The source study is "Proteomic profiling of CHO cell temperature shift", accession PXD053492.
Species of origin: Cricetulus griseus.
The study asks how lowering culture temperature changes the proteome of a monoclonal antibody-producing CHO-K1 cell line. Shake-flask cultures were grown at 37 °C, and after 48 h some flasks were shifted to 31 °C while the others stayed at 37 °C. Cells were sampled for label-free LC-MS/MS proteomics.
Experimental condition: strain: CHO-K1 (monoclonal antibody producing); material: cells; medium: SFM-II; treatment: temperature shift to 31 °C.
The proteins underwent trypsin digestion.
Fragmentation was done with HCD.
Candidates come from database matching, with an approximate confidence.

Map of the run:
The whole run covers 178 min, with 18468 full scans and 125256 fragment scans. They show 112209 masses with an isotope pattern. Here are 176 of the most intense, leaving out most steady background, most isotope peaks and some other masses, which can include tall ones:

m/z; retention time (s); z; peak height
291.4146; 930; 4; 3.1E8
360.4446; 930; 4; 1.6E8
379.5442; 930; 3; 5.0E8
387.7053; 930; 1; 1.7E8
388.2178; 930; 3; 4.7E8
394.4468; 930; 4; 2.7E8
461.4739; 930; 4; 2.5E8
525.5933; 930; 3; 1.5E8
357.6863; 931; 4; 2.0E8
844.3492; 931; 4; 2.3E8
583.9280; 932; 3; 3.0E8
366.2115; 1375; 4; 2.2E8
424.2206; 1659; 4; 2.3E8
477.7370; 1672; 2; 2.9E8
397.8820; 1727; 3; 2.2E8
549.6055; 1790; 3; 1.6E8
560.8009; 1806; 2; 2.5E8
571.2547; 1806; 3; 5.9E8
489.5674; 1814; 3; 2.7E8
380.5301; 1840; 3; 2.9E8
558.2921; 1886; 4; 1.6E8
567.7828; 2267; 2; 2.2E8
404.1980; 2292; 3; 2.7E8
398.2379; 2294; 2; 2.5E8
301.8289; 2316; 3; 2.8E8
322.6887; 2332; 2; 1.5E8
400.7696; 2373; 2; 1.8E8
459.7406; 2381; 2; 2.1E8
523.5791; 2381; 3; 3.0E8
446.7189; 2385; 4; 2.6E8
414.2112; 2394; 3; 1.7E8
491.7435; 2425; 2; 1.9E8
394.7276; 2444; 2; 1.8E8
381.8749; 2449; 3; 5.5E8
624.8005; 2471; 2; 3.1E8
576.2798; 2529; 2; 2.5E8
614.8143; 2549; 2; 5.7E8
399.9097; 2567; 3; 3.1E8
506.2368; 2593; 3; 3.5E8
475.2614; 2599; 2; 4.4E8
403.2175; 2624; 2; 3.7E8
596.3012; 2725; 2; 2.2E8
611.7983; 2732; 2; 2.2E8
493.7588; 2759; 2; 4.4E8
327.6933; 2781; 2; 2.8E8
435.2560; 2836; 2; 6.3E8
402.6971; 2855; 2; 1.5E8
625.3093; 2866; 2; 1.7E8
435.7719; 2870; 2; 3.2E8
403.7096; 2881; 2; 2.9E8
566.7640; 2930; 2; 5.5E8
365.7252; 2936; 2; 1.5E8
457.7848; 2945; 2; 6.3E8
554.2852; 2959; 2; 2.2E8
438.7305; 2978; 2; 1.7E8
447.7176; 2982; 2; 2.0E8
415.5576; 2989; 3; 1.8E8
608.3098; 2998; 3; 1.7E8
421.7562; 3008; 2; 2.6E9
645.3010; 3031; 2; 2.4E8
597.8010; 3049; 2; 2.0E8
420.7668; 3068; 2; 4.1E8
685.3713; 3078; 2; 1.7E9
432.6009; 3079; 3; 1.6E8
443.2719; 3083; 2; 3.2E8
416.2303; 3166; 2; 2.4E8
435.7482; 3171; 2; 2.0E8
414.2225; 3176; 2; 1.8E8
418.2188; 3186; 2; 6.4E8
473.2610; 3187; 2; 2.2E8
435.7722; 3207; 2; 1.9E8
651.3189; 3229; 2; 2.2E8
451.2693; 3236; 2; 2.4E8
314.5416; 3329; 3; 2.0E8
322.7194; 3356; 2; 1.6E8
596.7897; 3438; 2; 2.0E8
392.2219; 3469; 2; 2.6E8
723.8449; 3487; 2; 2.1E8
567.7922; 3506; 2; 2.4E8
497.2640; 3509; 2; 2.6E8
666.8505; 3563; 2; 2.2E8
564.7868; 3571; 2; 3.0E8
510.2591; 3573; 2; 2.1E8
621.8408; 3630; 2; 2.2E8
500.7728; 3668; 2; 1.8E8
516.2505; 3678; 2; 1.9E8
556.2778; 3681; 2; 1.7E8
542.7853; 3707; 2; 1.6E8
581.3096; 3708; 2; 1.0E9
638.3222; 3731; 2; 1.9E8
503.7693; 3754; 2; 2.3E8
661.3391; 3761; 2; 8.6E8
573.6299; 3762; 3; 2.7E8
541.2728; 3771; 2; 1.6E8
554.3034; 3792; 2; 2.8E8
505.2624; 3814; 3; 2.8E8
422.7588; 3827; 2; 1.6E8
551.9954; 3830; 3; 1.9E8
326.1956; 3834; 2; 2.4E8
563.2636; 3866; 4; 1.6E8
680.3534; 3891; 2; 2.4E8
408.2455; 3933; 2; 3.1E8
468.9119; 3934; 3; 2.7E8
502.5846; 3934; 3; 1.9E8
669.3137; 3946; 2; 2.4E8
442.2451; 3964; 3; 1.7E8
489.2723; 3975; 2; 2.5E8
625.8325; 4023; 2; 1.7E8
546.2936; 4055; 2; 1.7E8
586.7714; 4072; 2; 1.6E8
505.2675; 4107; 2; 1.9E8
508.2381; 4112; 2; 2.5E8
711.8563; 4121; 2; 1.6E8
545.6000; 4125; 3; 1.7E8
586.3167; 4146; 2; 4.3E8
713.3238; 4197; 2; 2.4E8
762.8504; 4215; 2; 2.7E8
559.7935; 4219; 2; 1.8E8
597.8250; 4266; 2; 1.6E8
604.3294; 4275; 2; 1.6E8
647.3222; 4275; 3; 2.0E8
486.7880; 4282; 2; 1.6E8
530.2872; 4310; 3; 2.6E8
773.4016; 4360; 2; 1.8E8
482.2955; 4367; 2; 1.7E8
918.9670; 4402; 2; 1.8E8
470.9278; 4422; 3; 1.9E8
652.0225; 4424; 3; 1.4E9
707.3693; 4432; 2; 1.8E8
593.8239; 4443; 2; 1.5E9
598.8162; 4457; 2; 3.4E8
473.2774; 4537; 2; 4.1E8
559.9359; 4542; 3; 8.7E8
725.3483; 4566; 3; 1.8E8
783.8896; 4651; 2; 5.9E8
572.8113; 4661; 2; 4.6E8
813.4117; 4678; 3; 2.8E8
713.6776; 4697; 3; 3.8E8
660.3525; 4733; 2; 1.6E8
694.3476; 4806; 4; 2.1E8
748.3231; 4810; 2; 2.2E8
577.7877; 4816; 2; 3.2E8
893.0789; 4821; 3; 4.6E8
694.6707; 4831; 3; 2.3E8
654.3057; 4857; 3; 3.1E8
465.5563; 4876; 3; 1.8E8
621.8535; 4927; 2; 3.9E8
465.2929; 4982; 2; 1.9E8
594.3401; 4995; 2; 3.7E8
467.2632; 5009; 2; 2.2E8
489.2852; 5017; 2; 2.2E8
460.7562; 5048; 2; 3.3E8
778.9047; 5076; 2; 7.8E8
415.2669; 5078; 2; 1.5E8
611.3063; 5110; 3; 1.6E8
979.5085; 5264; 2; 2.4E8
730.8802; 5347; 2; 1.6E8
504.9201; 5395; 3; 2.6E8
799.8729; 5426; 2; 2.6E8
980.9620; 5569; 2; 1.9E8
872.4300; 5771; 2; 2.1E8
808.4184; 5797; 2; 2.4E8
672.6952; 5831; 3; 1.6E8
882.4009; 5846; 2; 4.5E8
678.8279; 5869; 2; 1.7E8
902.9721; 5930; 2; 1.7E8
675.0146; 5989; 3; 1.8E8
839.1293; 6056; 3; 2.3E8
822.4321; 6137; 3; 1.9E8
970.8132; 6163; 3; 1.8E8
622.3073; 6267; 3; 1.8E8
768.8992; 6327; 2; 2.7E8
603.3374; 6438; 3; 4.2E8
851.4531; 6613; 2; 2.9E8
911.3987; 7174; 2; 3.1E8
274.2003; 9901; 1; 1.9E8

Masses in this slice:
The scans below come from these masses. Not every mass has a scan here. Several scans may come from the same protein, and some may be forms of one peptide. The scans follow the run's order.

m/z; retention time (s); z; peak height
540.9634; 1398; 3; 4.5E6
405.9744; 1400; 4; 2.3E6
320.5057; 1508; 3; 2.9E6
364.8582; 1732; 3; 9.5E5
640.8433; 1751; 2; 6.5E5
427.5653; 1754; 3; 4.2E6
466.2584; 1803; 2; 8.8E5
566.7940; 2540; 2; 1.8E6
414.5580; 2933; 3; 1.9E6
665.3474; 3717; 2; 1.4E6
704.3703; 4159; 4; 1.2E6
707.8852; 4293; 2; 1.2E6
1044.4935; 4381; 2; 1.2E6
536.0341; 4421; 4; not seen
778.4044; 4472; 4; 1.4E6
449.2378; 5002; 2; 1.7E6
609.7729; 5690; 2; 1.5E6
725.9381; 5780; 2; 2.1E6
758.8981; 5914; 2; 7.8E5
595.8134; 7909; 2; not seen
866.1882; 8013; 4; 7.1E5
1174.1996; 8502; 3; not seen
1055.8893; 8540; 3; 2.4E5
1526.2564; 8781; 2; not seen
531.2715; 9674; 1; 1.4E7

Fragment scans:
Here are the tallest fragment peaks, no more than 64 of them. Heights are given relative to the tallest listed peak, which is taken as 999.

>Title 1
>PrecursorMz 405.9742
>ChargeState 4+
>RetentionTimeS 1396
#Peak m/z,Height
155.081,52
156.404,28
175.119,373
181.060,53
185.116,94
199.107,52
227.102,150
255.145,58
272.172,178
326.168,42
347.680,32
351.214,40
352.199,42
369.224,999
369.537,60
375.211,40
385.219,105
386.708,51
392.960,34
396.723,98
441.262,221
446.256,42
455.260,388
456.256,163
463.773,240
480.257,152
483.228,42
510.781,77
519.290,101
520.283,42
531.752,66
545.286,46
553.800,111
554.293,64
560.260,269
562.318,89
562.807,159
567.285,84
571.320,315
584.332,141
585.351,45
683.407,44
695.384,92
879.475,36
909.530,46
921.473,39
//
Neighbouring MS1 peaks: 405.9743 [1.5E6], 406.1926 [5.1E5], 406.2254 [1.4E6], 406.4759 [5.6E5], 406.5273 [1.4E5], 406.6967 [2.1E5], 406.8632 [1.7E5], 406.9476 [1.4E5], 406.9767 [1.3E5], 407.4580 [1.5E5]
Leading candidate: RVEAKPEVQSQPPR
Estimated confidence: very high
Could also be: none found
Fragment annotation: {"y3": 369.224, "b8(2+)": 455.260, "y1": 175.119, "y2": 272.172, "b4": 456.256, "b10(2+)": 562.807, "y4-NH3": 480.257, "internal-PE": 227.102, "b10-H2O(2+)": 553.800, "b3": 385.219, "b9(2+)": 519.290, "b7-H2O(2+)": 396.723, "y3(2+)": 185.116, "y5-NH3": 567.285, "b9-NH3(2+)": 510.781, "b10-NH3(2+)": 554.293, "y2-NH3": 255.145, "internal-PE-CO": 199.107, "internal-PEV": 326.168, "y3-NH3": 352.199, "b8-H2O(2+)": 446.256, "y3-H2O": 351.214}

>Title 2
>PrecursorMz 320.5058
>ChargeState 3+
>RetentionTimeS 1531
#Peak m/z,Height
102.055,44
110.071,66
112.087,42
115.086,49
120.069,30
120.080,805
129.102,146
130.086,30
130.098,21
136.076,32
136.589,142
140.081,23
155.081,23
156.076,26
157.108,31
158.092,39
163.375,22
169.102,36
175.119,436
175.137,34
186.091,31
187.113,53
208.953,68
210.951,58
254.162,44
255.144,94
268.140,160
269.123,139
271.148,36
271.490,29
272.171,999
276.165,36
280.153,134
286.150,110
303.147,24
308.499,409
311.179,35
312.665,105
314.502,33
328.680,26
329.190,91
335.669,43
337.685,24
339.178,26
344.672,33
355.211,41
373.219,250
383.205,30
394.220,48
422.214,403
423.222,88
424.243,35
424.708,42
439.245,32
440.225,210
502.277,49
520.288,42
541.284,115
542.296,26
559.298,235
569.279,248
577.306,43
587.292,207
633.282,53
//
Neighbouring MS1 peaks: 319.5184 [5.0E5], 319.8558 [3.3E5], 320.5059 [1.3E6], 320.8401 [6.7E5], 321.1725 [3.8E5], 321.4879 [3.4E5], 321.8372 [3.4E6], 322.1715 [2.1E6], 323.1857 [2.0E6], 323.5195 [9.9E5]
Leading candidate: ERPGFTPR
Estimated confidence: very high
Could also be: none found
Fragment annotation: {"y2": 272.171, "imm F": 120.080, "y1": 175.119, "b4-H2O": 422.214, "y3": 373.219, "b5-H2O": 569.279, "y5-H2O": 559.298, "b4": 440.225, "b5": 587.292, "b2-H2O": 268.140, "y2(2+)": 136.589, "b2-NH3": 269.123, "y5-H2O(2+)": 280.153, "b2": 286.150, "y2-NH3": 255.144, "y3(2+)": 187.113, "y4-H2O": 502.277, "y2-H2O": 254.162, "a1": 102.055, "y5": 577.306, "b6-H2O(2+)": 335.669, "y4": 520.288, "imm R-NH3": 112.087, "a3": 355.211, "y1-NH3": 158.092, "internal-RPG": 311.179, "parent-H2O(3+)": 314.502, "b6(2+)": 344.672, "y1-H2O": 157.108, "b3": 383.205, "y6-H2O(2+)": 328.680, "y6(2+)": 337.685, "internal-PG": 155.081}

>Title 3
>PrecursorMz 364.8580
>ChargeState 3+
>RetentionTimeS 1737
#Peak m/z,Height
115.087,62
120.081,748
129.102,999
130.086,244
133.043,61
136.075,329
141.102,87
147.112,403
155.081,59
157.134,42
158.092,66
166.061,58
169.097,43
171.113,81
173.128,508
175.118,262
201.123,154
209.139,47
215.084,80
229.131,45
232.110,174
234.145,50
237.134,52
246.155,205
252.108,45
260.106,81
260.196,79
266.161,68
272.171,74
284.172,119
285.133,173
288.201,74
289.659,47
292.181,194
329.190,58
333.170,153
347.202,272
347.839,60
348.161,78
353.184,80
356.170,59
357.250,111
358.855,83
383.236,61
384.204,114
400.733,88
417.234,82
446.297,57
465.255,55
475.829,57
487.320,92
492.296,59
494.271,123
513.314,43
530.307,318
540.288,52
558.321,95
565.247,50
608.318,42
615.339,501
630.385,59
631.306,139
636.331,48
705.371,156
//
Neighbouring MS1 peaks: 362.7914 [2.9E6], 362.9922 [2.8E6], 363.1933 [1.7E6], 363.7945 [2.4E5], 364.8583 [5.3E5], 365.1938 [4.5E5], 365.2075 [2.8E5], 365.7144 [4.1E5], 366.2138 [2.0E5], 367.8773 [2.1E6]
Leading candidate: C[Carbamidomethyl]VKPNFTAR
Estimated confidence: very high
Could also be: none found
Fragment annotation: {"imm F": 120.081, "y3": 347.202, "y1": 175.118, "y2": 246.155, "a2": 232.110, "y6": 705.371, "y4": 494.271, "parent-H2O(3+)": 358.855, "y7(2+)": 417.234, "b2": 260.106, "y6(2+)": 353.184, "y1-NH3": 158.092, "a1": 133.043, "y3-H2O": 329.190, "y2-NH3": 229.131, "y5": 608.318}

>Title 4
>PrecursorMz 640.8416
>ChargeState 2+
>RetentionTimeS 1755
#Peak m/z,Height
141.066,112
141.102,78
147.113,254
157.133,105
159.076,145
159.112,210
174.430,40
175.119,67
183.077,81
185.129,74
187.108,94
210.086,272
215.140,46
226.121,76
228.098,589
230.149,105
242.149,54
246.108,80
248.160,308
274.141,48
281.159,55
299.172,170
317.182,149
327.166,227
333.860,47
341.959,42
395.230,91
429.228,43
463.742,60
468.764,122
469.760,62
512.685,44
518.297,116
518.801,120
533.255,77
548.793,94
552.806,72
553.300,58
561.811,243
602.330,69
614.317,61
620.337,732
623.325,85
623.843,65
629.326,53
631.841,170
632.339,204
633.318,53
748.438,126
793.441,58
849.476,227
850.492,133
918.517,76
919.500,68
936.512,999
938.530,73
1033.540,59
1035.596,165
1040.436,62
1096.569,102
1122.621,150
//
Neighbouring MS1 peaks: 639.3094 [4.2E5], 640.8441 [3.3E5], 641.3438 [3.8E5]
Leading candidate: GTSVSTKPQFTK
Estimated confidence: very high
Could also be: none found
Fragment annotation: {"y8": 936.512, "y5": 620.337, "b3-H2O": 228.098, "y2": 248.160, "y1": 147.113, "y10(2+)": 561.811, "b4-H2O": 327.166, "y7": 849.476, "internal-SV-CO": 159.112, "parent-NH3(2+)": 632.339, "parent-H2O(2+)": 631.841, "internal-STK-H2O": 299.172, "y9": 1035.596, "y10": 1122.621, "internal-STK": 317.182, "b2": 159.076, "y6": 748.438, "y8(2+)": 468.764, "y9(2+) isotope": 518.801, "y9(2+)": 518.297, "b2-H2O": 141.066, "y2-H2O": 230.149, "internal-SV": 187.108, "y3": 395.230, "b3": 246.108, "b6": 533.255, "y8-H2O": 918.517, "y10-H2O(2+)": 552.806, "y5-H2O": 602.330, "y8-NH3": 919.500, "b10": 1033.540, "y10-NH3(2+)": 553.300, "internal-SVS": 274.141}

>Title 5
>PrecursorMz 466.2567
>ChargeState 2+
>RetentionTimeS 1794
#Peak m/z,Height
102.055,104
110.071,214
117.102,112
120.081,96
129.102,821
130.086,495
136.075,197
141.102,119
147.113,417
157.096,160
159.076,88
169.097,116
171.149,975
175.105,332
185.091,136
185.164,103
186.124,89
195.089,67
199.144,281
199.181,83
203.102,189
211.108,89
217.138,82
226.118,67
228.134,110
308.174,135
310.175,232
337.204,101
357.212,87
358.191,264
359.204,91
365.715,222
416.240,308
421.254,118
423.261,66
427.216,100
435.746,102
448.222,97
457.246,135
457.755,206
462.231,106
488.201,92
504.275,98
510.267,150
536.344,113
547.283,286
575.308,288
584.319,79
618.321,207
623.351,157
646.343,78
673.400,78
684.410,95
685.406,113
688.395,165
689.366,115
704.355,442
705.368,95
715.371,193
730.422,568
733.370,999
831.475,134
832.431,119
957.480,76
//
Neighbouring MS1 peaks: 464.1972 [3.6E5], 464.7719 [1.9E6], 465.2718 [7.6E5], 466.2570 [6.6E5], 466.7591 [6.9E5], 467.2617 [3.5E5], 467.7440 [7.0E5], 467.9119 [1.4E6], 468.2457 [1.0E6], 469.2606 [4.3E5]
Leading candidate: VVSAAEEVK
Estimated confidence: very high
Could also be: none found
Fragment annotation: {"y7": 733.370, "a2": 171.149, "y1-H2O": 129.102, "y1-NH3": 130.086, "y1": 147.113, "y5": 575.308, "b2": 199.144, "y3-NH3": 358.191, "y7-H2O": 715.371, "parent-H2O(2+)": 457.246, "y8": 832.431, "imm E": 102.055, "y4": 504.275, "b4": 357.212, "y6": 646.343}

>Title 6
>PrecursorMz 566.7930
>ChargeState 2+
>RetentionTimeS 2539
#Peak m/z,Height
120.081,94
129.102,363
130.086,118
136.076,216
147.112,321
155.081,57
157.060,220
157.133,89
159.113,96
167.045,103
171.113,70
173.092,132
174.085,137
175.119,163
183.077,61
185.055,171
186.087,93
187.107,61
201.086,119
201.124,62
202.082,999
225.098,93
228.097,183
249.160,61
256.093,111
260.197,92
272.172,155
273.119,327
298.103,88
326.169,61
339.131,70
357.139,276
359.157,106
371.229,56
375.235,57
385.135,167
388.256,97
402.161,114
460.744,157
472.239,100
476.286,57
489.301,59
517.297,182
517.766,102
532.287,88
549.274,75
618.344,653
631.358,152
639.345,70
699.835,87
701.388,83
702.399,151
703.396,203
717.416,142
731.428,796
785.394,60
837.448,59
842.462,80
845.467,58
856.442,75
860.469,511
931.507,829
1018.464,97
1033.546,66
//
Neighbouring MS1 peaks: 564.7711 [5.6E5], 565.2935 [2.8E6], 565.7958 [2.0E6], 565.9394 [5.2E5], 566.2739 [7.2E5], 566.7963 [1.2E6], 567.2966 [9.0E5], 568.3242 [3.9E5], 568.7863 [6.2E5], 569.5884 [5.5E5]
Leading candidate: SNAELTEQIK
Estimated confidence: very high
Could also be: none found
Fragment annotation: {"b2": 202.082, "y8": 931.507, "y6": 731.428, "y5": 618.344, "y7": 860.469, "y1-H2O": 129.102, "b3": 273.119, "y1": 147.112, "y4": 517.297, "b2-NH3": 185.055, "b4-NH3": 385.135, "a2": 174.085, "internal-AE-CO": 173.092, "internal-AE": 201.086, "y1-NH3": 130.086, "b4": 402.161, "b3-NH3": 256.093, "internal-TEQ": 359.157, "internal-LTEQ": 472.239, "y3": 388.256, "internal-NA": 186.087, "y2": 260.197, "y7-H2O": 842.462, "internal-AE-H2O": 183.077, "y3-NH3": 371.229}

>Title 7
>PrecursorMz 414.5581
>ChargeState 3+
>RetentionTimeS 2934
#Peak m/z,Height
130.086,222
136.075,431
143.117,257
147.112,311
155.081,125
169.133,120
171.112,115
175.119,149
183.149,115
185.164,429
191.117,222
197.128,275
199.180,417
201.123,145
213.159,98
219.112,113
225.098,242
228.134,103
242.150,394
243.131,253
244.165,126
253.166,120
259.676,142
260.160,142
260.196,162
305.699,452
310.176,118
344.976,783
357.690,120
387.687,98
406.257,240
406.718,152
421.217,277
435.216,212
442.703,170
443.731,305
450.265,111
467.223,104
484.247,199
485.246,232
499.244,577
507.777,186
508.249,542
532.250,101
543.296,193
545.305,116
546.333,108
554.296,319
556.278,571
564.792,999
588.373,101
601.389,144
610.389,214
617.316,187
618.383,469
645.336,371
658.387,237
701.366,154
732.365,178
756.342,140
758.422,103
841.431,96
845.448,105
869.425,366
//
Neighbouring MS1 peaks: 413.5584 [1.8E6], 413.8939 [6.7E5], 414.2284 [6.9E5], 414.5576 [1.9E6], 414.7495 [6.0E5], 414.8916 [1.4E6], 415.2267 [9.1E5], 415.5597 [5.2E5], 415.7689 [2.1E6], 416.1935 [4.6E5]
Leading candidate: IIRYPDSHQL
Estimated confidence: very high
Could also be: none found
Fragment annotation: {"y9(2+)": 564.792, "y8-H2O(2+)": 499.244, "y9-NH3(2+)": 556.278, "y8(2+)": 508.249, "imm Y": 136.075, "a2": 199.180, "y2-H2O": 242.150, "y2-NH3": 243.131, "y4": 484.247, "y2": 260.160, "b4": 546.333, "b7": 845.448, "y4-NH3": 467.223, "b6": 758.422, "internal-RYPD": 532.250}

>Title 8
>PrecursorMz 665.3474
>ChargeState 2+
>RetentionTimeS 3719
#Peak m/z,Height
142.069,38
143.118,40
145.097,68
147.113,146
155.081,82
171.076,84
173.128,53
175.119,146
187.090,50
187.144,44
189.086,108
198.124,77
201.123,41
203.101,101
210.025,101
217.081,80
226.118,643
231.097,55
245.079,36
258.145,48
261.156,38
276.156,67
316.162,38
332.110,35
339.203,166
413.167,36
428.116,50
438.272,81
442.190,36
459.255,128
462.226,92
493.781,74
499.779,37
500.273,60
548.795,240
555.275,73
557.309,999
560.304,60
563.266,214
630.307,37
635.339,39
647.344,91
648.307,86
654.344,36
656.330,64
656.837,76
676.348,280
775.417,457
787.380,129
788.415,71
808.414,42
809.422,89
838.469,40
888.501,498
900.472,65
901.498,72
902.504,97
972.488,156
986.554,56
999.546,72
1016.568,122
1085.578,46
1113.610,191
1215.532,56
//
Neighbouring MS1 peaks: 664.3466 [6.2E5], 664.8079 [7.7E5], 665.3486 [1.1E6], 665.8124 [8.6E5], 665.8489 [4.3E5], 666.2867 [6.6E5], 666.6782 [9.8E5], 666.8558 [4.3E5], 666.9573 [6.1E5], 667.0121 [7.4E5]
Leading candidate: TDPQLVITGEEK
Estimated confidence: very high
Could also be: none found
Fragment annotation: {"y10(2+)": 557.309, "internal-PQ": 226.118, "y8": 888.501, "y7": 775.417, "y6": 676.348, "y10-NH3(2+)": 548.795, "y5": 563.266, "y10": 1113.610, "internal-PQL": 339.203, "y1": 147.113, "y9": 1016.568, "a2": 189.086, "internal-PQLV": 438.272, "b2": 217.081, "internal-PQ-CO": 198.124, "parent-NH3(2+)": 656.837, "b5": 555.275, "y2": 276.156, "y9-NH3(2+)": 500.273, "y2-H2O": 258.145, "y9-H2O(2+)": 499.779, "b4": 442.190, "b6": 654.344}

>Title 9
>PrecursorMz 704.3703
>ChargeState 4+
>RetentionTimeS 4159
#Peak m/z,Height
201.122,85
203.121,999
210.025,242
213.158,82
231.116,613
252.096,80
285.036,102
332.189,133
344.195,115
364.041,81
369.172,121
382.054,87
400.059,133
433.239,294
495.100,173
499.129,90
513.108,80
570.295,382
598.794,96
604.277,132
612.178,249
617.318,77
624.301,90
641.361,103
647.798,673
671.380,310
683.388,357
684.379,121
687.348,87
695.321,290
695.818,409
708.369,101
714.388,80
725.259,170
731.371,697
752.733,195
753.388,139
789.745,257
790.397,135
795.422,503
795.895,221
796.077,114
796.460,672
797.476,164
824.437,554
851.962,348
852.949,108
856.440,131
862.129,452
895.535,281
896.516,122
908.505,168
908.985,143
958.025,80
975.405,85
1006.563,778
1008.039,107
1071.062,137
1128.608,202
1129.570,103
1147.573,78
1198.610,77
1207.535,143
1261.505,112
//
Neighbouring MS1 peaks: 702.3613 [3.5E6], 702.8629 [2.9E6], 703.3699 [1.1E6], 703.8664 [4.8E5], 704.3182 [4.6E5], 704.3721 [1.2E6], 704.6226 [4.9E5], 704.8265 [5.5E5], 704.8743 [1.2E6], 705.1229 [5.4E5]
Leading candidate: MVLSQDEPVIIKPMPGRPNTQNPPR
Estimated confidence: high
Could also be: none found
Fragment annotation: {"a2": 203.121, "y18(2+)": 1006.563, "y13(2+)": 731.371, "b2": 231.116, "y22(3+)": 824.437, "y14(2+)": 795.422, "y23(3+)": 862.129, "y15(2+)": 851.962, "y18(3+)": 671.380, "y20(2+)": 1128.608, "y20(3+)": 752.733, "y16(2+)": 908.505, "b3": 344.195, "internal-LS": 201.122, "internal-VL": 213.158, "y19(3+)": 714.388, "y17(2+)": 958.025, "y11(2+)": 617.318}

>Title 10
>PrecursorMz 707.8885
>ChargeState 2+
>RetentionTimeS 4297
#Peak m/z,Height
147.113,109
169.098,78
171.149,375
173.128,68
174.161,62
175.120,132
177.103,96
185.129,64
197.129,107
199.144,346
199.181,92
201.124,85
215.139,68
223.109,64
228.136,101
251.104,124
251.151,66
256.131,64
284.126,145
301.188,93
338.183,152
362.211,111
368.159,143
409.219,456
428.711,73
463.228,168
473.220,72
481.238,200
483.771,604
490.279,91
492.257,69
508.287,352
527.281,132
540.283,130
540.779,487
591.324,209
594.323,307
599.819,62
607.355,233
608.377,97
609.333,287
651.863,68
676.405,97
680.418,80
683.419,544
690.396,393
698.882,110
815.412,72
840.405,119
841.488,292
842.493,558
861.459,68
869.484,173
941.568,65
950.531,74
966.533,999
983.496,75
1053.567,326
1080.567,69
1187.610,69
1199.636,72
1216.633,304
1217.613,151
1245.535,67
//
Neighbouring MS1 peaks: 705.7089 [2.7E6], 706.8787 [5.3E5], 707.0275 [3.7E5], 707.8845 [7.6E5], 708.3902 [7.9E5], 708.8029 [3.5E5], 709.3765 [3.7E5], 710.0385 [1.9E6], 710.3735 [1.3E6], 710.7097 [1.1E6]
Leading candidate: VVYSPGEPLAGAVR
Estimated confidence: high
Could also be: none found
Fragment annotation: {"y10": 966.533, "y10(2+)": 483.771, "y7": 683.419, "a2": 171.149, "b2": 199.144, "y11": 1053.567, "y12": 1216.633, "y9": 869.484, "internal-PGE": 284.126, "y1": 175.120, "b3": 362.211, "parent-H2O(2+)": 698.882, "internal-GAV": 228.136, "y12-H2O(2+)": 599.819}

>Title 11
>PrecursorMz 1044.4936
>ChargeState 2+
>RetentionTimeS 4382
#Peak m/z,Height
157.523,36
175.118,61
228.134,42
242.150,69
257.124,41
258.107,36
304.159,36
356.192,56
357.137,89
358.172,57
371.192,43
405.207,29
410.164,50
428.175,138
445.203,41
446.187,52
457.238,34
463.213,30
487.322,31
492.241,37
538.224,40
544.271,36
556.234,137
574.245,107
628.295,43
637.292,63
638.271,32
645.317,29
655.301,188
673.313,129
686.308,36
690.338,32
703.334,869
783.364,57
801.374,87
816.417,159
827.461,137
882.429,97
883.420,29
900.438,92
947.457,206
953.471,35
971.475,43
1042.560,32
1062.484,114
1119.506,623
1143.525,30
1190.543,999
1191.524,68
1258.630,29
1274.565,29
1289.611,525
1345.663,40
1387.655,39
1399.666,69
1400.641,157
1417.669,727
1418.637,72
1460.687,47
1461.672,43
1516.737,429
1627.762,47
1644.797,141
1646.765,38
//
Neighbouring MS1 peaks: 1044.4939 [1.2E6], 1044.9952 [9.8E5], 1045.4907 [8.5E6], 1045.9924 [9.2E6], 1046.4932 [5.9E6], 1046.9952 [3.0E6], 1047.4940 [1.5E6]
Leading candidate: LQEAWDSSESQPQDGAVLK
Estimated confidence: high
Could also be: none found
Fragment annotation: {"y8": 827.461, "b2": 242.150, "y14": 1460.687, "b3": 371.192, "y13": 1345.663, "y15": 1646.765, "y10": 1042.560, "y5": 487.322, "y12": 1258.630}

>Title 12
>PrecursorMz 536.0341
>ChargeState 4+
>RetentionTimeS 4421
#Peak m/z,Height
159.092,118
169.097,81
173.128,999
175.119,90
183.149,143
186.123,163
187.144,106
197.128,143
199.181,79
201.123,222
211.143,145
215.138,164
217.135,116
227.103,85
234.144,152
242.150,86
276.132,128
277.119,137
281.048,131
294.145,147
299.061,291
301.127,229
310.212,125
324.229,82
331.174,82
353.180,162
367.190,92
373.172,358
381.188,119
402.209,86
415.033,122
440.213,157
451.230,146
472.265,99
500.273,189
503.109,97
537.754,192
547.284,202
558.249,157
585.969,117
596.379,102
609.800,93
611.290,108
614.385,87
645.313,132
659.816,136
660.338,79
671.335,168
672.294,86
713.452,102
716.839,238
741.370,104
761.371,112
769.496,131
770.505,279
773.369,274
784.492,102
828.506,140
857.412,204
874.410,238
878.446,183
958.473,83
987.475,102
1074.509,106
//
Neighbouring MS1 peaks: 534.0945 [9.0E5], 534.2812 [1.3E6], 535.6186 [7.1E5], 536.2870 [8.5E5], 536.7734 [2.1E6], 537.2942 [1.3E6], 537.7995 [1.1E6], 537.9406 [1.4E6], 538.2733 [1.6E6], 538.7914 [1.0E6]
Leading candidate: SIGKPLLGGPFSLTTHDGESK
Estimated confidence: very high
Could also be: none found
Fragment annotation: {"a2": 173.128, "y15(2+)": 773.369, "y14(2+)": 716.839, "b2": 201.123, "y10(2+)": 537.754, "y17(2+)": 878.446, "y12(3+)": 440.213, "y2": 234.144, "y12(2+)": 659.816, "y17(3+)": 585.969, "y11(2+)": 611.290, "y10": 1074.509, "y9": 987.475, "b6": 596.379, "b5(2+)": 242.150, "y6": 672.294, "internal-PLL": 324.229}

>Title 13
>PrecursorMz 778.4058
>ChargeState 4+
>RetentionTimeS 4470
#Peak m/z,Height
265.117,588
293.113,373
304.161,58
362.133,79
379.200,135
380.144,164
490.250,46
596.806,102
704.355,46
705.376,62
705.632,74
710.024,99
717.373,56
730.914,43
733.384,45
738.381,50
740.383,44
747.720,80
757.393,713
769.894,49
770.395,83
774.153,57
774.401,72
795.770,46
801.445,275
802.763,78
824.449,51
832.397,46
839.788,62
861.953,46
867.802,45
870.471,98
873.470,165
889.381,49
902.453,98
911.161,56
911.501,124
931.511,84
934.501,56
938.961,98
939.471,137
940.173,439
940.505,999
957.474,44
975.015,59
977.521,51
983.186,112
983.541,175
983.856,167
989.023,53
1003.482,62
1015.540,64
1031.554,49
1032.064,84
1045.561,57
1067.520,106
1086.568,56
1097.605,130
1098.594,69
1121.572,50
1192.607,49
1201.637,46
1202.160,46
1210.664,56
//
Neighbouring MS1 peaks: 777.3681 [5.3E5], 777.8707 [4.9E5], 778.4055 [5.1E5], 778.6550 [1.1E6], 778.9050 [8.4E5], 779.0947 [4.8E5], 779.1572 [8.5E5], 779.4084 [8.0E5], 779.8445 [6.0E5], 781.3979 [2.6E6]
Leading candidate: VADKYLSGLVDNSLEHRETIGTSLDIHK
Estimated confidence: low
Could also be: none found
Fragment annotation: {"b17-H2O(2+)": 940.505, "y9": 983.541, "b19(3+)": 710.024, "y8": 870.471, "b20(3+)": 747.720, "parent-NH3(4+) isotope": 774.401, "parent-NH3(4+)": 774.153, "b14(2+)": 738.381}

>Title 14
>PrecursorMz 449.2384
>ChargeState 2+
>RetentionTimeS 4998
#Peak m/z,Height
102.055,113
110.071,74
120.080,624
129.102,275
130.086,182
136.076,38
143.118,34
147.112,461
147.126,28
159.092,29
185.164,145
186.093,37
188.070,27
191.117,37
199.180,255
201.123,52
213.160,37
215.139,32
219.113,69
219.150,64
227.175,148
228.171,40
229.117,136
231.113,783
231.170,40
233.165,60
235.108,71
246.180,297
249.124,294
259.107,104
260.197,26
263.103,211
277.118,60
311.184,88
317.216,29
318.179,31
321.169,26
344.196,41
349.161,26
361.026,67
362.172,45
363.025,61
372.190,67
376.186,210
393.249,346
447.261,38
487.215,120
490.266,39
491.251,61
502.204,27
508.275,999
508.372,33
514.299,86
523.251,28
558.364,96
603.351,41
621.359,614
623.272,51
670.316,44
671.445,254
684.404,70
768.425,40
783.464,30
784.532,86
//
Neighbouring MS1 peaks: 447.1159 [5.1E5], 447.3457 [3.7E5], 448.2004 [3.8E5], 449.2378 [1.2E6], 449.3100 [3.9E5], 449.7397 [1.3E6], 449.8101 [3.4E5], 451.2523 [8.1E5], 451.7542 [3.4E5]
Leading candidate: EFIDFVK
Estimated confidence: very high
Could also be: none found
Fragment annotation: {"y4": 508.275, "imm F": 120.080, "y5": 621.359, "y1": 147.112, "y3": 393.249, "y2": 246.180, "a2": 249.124, "y1-H2O": 129.102, "internal-DF": 263.103, "internal-FID": 376.186, "y1-NH3": 130.086, "internal-ID": 229.117, "b4-H2O": 487.215, "a1": 102.055, "b2-H2O": 259.107, "y5(2+)": 311.184, "internal-DF-CO": 235.108, "b3-H2O": 372.190, "y4-NH3": 491.251, "b2": 277.118, "internal-ID-CO": 201.123, "internal-DFV": 362.172, "y5-H2O": 603.351, "y6": 768.425, "y2-H2O": 228.171, "y4-H2O": 490.266, "internal-FIDF": 523.251}

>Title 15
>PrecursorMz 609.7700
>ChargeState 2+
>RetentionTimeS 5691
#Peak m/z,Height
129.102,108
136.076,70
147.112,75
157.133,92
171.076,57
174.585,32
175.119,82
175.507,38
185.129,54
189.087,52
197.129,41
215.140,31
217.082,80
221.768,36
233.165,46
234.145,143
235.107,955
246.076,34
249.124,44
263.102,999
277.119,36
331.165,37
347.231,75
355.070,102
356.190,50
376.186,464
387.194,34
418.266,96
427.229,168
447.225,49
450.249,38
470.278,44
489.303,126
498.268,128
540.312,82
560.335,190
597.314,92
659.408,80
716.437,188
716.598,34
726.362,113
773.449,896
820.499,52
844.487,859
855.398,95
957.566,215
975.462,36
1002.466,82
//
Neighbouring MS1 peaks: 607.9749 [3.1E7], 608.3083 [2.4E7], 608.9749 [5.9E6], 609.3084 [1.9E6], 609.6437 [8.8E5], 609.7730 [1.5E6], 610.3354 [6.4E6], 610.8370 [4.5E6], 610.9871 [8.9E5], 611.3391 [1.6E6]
Leading candidate: TDFEEFFQR
Estimated confidence: high
Could also be: none found
Fragment annotation: {"y5": 726.362, "y6": 855.398, "y4": 597.314, "y1": 175.119, "y7": 1002.466, "b2": 217.082, "a2": 189.087, "y3": 450.249}
Probable second peptide in the scan: DFLAGGVAAAISK/2 at m/z 610.34, with y1 147.112, y2 234.145, b2 263.102, y3 347.231, b3 376.186, y4 418.266, b4 447.225, y5 489.303, y7 659.408, y9 773.449, y10 844.487, y11 957.566

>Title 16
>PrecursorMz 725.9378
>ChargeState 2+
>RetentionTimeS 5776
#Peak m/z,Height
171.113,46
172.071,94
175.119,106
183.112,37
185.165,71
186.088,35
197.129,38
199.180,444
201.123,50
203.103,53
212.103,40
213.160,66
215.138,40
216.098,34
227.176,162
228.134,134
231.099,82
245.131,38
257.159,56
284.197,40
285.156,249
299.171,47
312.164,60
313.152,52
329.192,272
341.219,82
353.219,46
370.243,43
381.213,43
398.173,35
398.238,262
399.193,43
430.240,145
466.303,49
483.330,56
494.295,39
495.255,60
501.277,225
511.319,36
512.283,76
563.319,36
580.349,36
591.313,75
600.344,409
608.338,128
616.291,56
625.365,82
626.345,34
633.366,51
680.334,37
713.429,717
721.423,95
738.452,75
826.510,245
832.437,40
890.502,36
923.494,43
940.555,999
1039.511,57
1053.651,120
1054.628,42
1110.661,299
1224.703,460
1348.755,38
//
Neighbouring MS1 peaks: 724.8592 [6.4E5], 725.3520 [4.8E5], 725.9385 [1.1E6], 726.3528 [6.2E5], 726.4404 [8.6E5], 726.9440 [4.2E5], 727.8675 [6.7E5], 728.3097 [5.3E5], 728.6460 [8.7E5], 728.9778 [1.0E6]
Leading candidate: LINGINIIVATPGR
Estimated confidence: very high
Could also be: none found
Fragment annotation: {"y9": 940.555, "y7": 713.429, "y12": 1224.703, "a2": 199.180, "y6": 600.344, "y11": 1110.661, "y3": 329.192, "b4": 398.238, "internal-ING": 285.156, "y8": 826.510, "y5": 501.277, "b2": 227.176, "y4": 430.240, "internal-IN": 228.134, "b6-NH3": 608.338, "y1": 175.119, "b7-NH3": 721.423, "internal-NG": 172.071, "b3": 341.219, "b6": 625.365, "b7": 738.452, "internal-IV-CO": 185.165, "internal-IV": 213.160, "y3-NH3": 312.164, "a5": 483.330, "internal-GI": 171.113, "a4": 370.243, "b4-NH3": 381.213, "internal-IVA": 284.197, "b5-NH3": 494.295, "b5": 511.319}

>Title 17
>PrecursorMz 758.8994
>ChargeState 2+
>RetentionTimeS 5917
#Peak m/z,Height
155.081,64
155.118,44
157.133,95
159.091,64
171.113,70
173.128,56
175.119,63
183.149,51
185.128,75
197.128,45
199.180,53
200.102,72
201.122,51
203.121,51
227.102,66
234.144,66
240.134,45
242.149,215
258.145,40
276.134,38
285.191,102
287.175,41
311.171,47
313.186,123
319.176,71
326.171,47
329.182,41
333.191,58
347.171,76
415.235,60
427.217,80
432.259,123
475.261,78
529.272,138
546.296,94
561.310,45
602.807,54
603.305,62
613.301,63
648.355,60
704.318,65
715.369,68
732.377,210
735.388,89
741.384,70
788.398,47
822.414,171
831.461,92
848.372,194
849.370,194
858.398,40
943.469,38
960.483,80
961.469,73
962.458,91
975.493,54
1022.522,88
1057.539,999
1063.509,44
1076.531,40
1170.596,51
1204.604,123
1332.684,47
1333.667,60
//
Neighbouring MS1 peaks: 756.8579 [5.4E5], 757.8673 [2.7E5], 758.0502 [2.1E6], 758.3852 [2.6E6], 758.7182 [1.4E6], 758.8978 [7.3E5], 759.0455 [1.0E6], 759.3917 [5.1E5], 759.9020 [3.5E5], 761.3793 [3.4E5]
Leading candidate: LAGAFPEVWAGSVGR
Estimated confidence: very high
Could also be: none found
Fragment annotation: {"y10": 1057.539, "b3": 242.149, "y7": 732.377, "y10(2+)": 529.272, "b4": 313.186, "y11": 1204.604, "a4": 285.191, "a2": 157.133, "y6": 546.296, "y9": 960.483, "y5": 475.261, "internal-AGAF": 347.171, "b2": 185.128, "internal-AGA": 200.102, "internal-PE": 227.102, "imm W": 159.091, "y1": 175.119, "y11(2+) isotope": 603.305, "y11(2+)": 602.807, "internal-PEV": 326.171, "y9-NH3": 943.469, "internal-GAF": 276.134}
Probable second peptide in the scan: GVTAVDGTANGALALLGSGEDQGAK/3 at m/z 758.05, with b3 258.145, b4 329.182, y7 704.318, y9 848.372

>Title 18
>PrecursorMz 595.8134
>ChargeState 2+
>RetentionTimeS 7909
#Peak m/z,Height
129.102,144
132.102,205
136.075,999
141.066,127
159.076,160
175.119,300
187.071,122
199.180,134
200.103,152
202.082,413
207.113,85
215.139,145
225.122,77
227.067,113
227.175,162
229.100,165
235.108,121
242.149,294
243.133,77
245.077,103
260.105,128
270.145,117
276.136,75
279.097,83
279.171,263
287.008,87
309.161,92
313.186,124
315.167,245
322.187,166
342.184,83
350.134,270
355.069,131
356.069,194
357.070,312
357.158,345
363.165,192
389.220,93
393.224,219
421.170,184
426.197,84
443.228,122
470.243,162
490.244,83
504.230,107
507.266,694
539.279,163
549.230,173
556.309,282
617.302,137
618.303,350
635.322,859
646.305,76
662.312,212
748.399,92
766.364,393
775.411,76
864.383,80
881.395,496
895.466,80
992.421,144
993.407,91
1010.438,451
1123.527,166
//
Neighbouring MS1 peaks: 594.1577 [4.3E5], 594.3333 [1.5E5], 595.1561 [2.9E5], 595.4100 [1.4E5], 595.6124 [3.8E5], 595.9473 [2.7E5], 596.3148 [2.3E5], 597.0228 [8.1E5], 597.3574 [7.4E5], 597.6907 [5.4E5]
Leading candidate: SNLQLPMQFL
Estimated confidence: very high
Could also be: none found
Fragment annotation: {"y5": 635.322, "b2": 202.082, "internal-PMQ": 357.158, "b5": 556.309, "y2": 279.171, "b3": 315.167, "y1": 132.102, "b5-NH3": 539.279, "internal-QLPM": 470.243, "b4": 443.228, "internal-PMQF": 504.230, "y3-H2O": 389.220, "y6": 748.399, "b4-NH3": 426.197, "internal-LPM": 342.184}

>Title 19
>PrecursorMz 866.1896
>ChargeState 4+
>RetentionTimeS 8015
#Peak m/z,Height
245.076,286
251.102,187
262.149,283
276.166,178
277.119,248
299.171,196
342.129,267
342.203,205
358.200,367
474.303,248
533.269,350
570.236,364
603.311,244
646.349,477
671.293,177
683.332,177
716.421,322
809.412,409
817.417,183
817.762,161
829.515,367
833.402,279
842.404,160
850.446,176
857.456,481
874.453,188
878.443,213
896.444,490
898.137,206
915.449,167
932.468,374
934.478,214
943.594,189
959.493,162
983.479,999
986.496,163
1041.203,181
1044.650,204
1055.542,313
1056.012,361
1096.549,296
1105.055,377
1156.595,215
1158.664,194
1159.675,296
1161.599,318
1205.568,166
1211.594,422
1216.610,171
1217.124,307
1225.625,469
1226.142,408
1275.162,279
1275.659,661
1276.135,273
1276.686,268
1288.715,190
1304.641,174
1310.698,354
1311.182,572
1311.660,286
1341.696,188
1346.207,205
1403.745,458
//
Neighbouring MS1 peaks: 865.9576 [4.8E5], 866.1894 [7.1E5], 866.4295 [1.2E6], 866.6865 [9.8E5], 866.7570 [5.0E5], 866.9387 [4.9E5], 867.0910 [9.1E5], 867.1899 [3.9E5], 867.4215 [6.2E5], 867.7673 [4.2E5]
Leading candidate: DLIDEGQAAVQLVNQLHDVVVENEDLSDKQK
Estimated confidence: high
Could also be: none found
Fragment annotation: {"y22(2+) isotope": 1275.659, "y21(2+)": 1225.625, "y14(2+)": 809.412, "y19(2+)": 1105.055, "y23(2+)": 1310.698, "y20(2+)": 1161.599, "y18(2+)": 1055.542, "y21-NH3(2+)": 1217.124, "y19-NH3(2+)": 1096.549, "y22(2+)": 1275.162, "y16(2+)": 934.478, "y24(2+)": 1346.207, "b3": 342.203, "internal-AVQ": 299.171, "y21(3+)": 817.417, "y22(3+)": 850.446, "y11": 1304.641, "y21-H2O(2+)": 1216.610, "y10": 1205.568, "y26(3+)": 959.493, "b8": 842.404}
Probable second peptide in the scan: FEVNISELPDEIDISSYIEQTR/3 at m/z 866.42, with y2 276.166, b2 277.119, y4 533.269, b5 603.311, y5 646.349, y7 896.444, b8 932.468, y8 983.479, y10 1211.594

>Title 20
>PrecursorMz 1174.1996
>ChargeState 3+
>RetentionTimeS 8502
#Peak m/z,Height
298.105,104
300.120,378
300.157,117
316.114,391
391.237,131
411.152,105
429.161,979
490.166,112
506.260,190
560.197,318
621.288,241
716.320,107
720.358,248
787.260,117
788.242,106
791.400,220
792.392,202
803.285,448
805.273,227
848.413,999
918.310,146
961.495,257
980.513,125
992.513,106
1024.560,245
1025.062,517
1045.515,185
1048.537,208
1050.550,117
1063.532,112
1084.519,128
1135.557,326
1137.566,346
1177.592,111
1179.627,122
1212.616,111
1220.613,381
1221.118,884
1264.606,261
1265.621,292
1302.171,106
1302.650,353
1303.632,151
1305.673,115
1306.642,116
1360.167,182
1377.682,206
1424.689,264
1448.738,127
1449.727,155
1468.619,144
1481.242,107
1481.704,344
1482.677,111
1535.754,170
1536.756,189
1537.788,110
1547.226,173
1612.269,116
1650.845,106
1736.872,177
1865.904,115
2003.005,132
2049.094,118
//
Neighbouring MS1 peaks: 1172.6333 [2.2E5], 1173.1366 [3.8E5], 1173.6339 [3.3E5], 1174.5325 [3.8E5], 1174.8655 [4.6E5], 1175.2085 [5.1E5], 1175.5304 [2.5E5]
Leading candidate: [Acetyl]-AGEEMNEDYPVEIHESLSALESSLGAVDDMLK
Estimated confidence: very high
Could also be: none found
Fragment annotation: {"y8": 848.413, "b4": 429.161, "y23(2+) isotope": 1221.118, "b7": 803.285, "internal-GEE": 316.114, "y23(2+)": 1220.613, "b3": 300.120, "y11": 1135.557, "b5": 560.197, "y12": 1264.606, "y9": 961.495, "y6": 720.358, "y5": 621.288, "y7": 791.400, "y10": 1048.537, "y13": 1377.682, "y4": 506.260, "y15 isotope": 1536.756, "y15": 1535.754, "b8": 918.310, "y3": 391.237, "y14": 1448.738, "y24(2+)": 1302.171, "b4-H2O": 411.152, "internal-GEE-H2O": 298.105}

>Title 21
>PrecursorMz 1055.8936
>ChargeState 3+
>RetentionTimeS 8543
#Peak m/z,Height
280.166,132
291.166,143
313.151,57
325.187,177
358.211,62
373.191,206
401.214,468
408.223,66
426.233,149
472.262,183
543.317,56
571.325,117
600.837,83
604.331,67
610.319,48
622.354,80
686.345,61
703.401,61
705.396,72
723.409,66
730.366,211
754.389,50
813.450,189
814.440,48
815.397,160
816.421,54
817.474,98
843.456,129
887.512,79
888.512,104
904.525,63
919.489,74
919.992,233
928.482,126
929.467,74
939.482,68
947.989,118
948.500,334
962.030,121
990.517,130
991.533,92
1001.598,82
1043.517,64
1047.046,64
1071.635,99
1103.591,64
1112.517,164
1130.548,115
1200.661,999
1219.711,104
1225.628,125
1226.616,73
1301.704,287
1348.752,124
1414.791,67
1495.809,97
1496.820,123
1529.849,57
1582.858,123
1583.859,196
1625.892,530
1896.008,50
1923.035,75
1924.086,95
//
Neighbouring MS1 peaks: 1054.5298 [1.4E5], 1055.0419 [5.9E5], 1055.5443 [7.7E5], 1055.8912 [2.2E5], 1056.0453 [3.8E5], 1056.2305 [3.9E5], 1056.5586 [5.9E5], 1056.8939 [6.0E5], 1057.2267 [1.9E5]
Leading candidate: MIQVVDEIDSIPSLPNLTPLFITIDPER
Estimated confidence: very high
Could also be: none found
Fragment annotation: {"y10": 1200.661, "y14": 1625.892, "y3": 401.214, "y11": 1301.704, "y6": 730.366, "b3": 373.191, "y14(2+)": 813.450, "b4": 472.262, "internal-LPN": 325.187, "b10-H2O": 1112.517, "b7": 815.397, "internal-PNLT": 426.233, "y8": 990.517, "y7": 843.456, "b8": 928.482, "b11-H2O": 1225.628, "y17(2+)": 962.030, "b5": 571.325, "b10": 1130.548, "y10(2+)": 600.837, "internal-PSLPNL": 622.354, "y17": 1923.035, "b11-NH3": 1226.616, "y12": 1414.791, "y9": 1103.591, "b9": 1043.517, "internal-PLF": 358.211, "b6": 686.345}

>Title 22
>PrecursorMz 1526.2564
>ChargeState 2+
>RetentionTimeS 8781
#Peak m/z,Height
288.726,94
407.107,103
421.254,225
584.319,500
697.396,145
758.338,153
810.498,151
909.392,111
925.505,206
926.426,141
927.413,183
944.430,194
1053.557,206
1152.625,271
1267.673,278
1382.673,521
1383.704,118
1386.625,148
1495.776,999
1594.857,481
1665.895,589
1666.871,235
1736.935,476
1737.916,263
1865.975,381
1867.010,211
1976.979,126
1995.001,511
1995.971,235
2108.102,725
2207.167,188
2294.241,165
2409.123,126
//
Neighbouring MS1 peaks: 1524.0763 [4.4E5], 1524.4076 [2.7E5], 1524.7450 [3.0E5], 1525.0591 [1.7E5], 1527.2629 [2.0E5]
Leading candidate: DLGTQENSVLEEAAVLDDVQDLIYFVR
Estimated confidence: very high
Could also be: none found
Fragment annotation: {"y12": 1495.776, "y18": 2108.102, "y14": 1665.895, "y11": 1382.673, "y17": 1995.001, "y4": 584.319, "y13": 1594.857, "y15": 1736.935, "y16": 1865.975, "y10": 1267.673, "y9": 1152.625, "y3": 421.254, "y7": 925.505, "y8": 1053.557, "b9": 944.430, "y19": 2207.167, "b9-NH3": 927.413, "b7": 758.338, "y6": 810.498, "b13": 1386.625, "y5": 697.396, "b9-H2O": 926.426, "y17-H2O": 1976.979, "y24(2+)": 1383.704}

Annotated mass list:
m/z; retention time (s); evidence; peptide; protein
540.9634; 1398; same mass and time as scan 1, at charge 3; RVEAKPEVQSQPPR; Ras GTPase-activating protein-binding protein 2 (A0A061IHV8)
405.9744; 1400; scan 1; RVEAKPEVQSQPPR; Ras GTPase-activating protein-binding protein 2 (A0A061IHV8)
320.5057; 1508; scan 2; ERPGFTPR; Ras GTPase-activating protein-binding protein 2 (A0A061IHV8)
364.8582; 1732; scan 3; C[Carbamidomethyl]VKPNFTAR; Nol11
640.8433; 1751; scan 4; GTSVSTKPQFTK; Replication factor C subunit 4 (A0A061I5N6)
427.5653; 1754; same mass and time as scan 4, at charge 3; GTSVSTKPQFTK; Replication factor C subunit 4 (A0A061I5N6)
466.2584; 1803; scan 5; VVSAAEEVK; Mia3
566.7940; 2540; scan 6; SNAELTEQIK; Mia3
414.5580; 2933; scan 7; IIRYPDSHQL; Ras GTPase-activating protein-binding protein 2 (A0A061IHV8)
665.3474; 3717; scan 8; TDPQLVITGEEK; Mia3
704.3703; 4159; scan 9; MVLSQDEPVIIKPMPGRPNTQNPPR; Mia3
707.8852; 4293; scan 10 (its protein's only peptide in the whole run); VVYSPGEPLAGAVR; Arrestin domain-containing protein 1 (G3I5Z1) (rests on one peptide)
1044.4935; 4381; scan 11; LQEAWDSSESQPQDGAVLK; a variant or close relative of Ddx18
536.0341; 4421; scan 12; SIGKPLLGGPFSLTTHDGESK; Protein SCO1 homolog, mitochondrial isoform X2 (A0A3L7GMK4)
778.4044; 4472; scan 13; VADKYLSGLVDNSLEHRETIGTSLDIHK (uncertain); Pi4ka, if the peptide is right
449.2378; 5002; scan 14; EFIDFVK; NPC1
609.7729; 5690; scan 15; TDFEEFFQR; Ubiquinol-cytochrome-c reductase complex assembly factor 1 isoform X3 (A0A9J7G822)
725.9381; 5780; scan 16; LINGINIIVATPGR; Ddx18
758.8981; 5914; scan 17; LAGAFPEVWAGSVGR; Mia3
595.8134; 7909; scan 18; SNLQLPMQFL; NPC1
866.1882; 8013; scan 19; DLIDEGQAAVQLVNQLHDVVVENEDLSDKQK; Replication factor C subunit 4 (A0A061I5N6)
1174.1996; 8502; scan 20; [Acetyl]-AGEEMNEDYPVEIHESLSALESSLGAVDDMLK; C1d
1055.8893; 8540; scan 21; MIQVVDEIDSIPSLPNLTPLFITIDPER; Protein SCO1 homolog, mitochondrial isoform X2 (A0A3L7GMK4)
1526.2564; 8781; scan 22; DLGTQENSVLEEAAVLDDVQDLIYFVR; Mia3
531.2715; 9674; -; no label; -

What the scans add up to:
- Scans 1, 2 and 7: 3 peptides of Ras GTPase-activating protein-binding protein 2 (H671_1g3433, A0A061IHV8). These scans cover residues 432-445, 453-460 and 479-488 of its 637 residues.
- Scans 4 and 19: 2 peptides of Replication factor C subunit 4 (H671_4g13170, A0A061I5N6). These scans cover residues 63-74 and 349-379 of its 418 residues.
- Scans 5, 6, 8, 9, 17 and 22: 6 peptides of Transport and Golgi organization protein 1 homolog (Mia3, A0A9J7JJW1). These scans cover residues 78-92, 464-475, 970-996, 1401-1410, 1587-1595 and 1661-1685 of its 1957 residues.
- Scans 11 and 16: 2 peptides of ATP-dependent RNA helicase (Ddx18, A0A9J7JSD0) or of its close relatives.
- Scans 12 and 21: 2 peptides of Protein SCO1 homolog, mitochondrial isoform X2 (LOC100770124, A0A3L7GMK4). These scans cover residues 116-136 and 166-193 of its 287 residues.
- Scans 14 and 18: 2 peptides of NPC intracellular cholesterol transporter 1 precursor (NPC1, Q9JLG3). These scans cover residues 85-94 and 586-592 of its 1277 residues.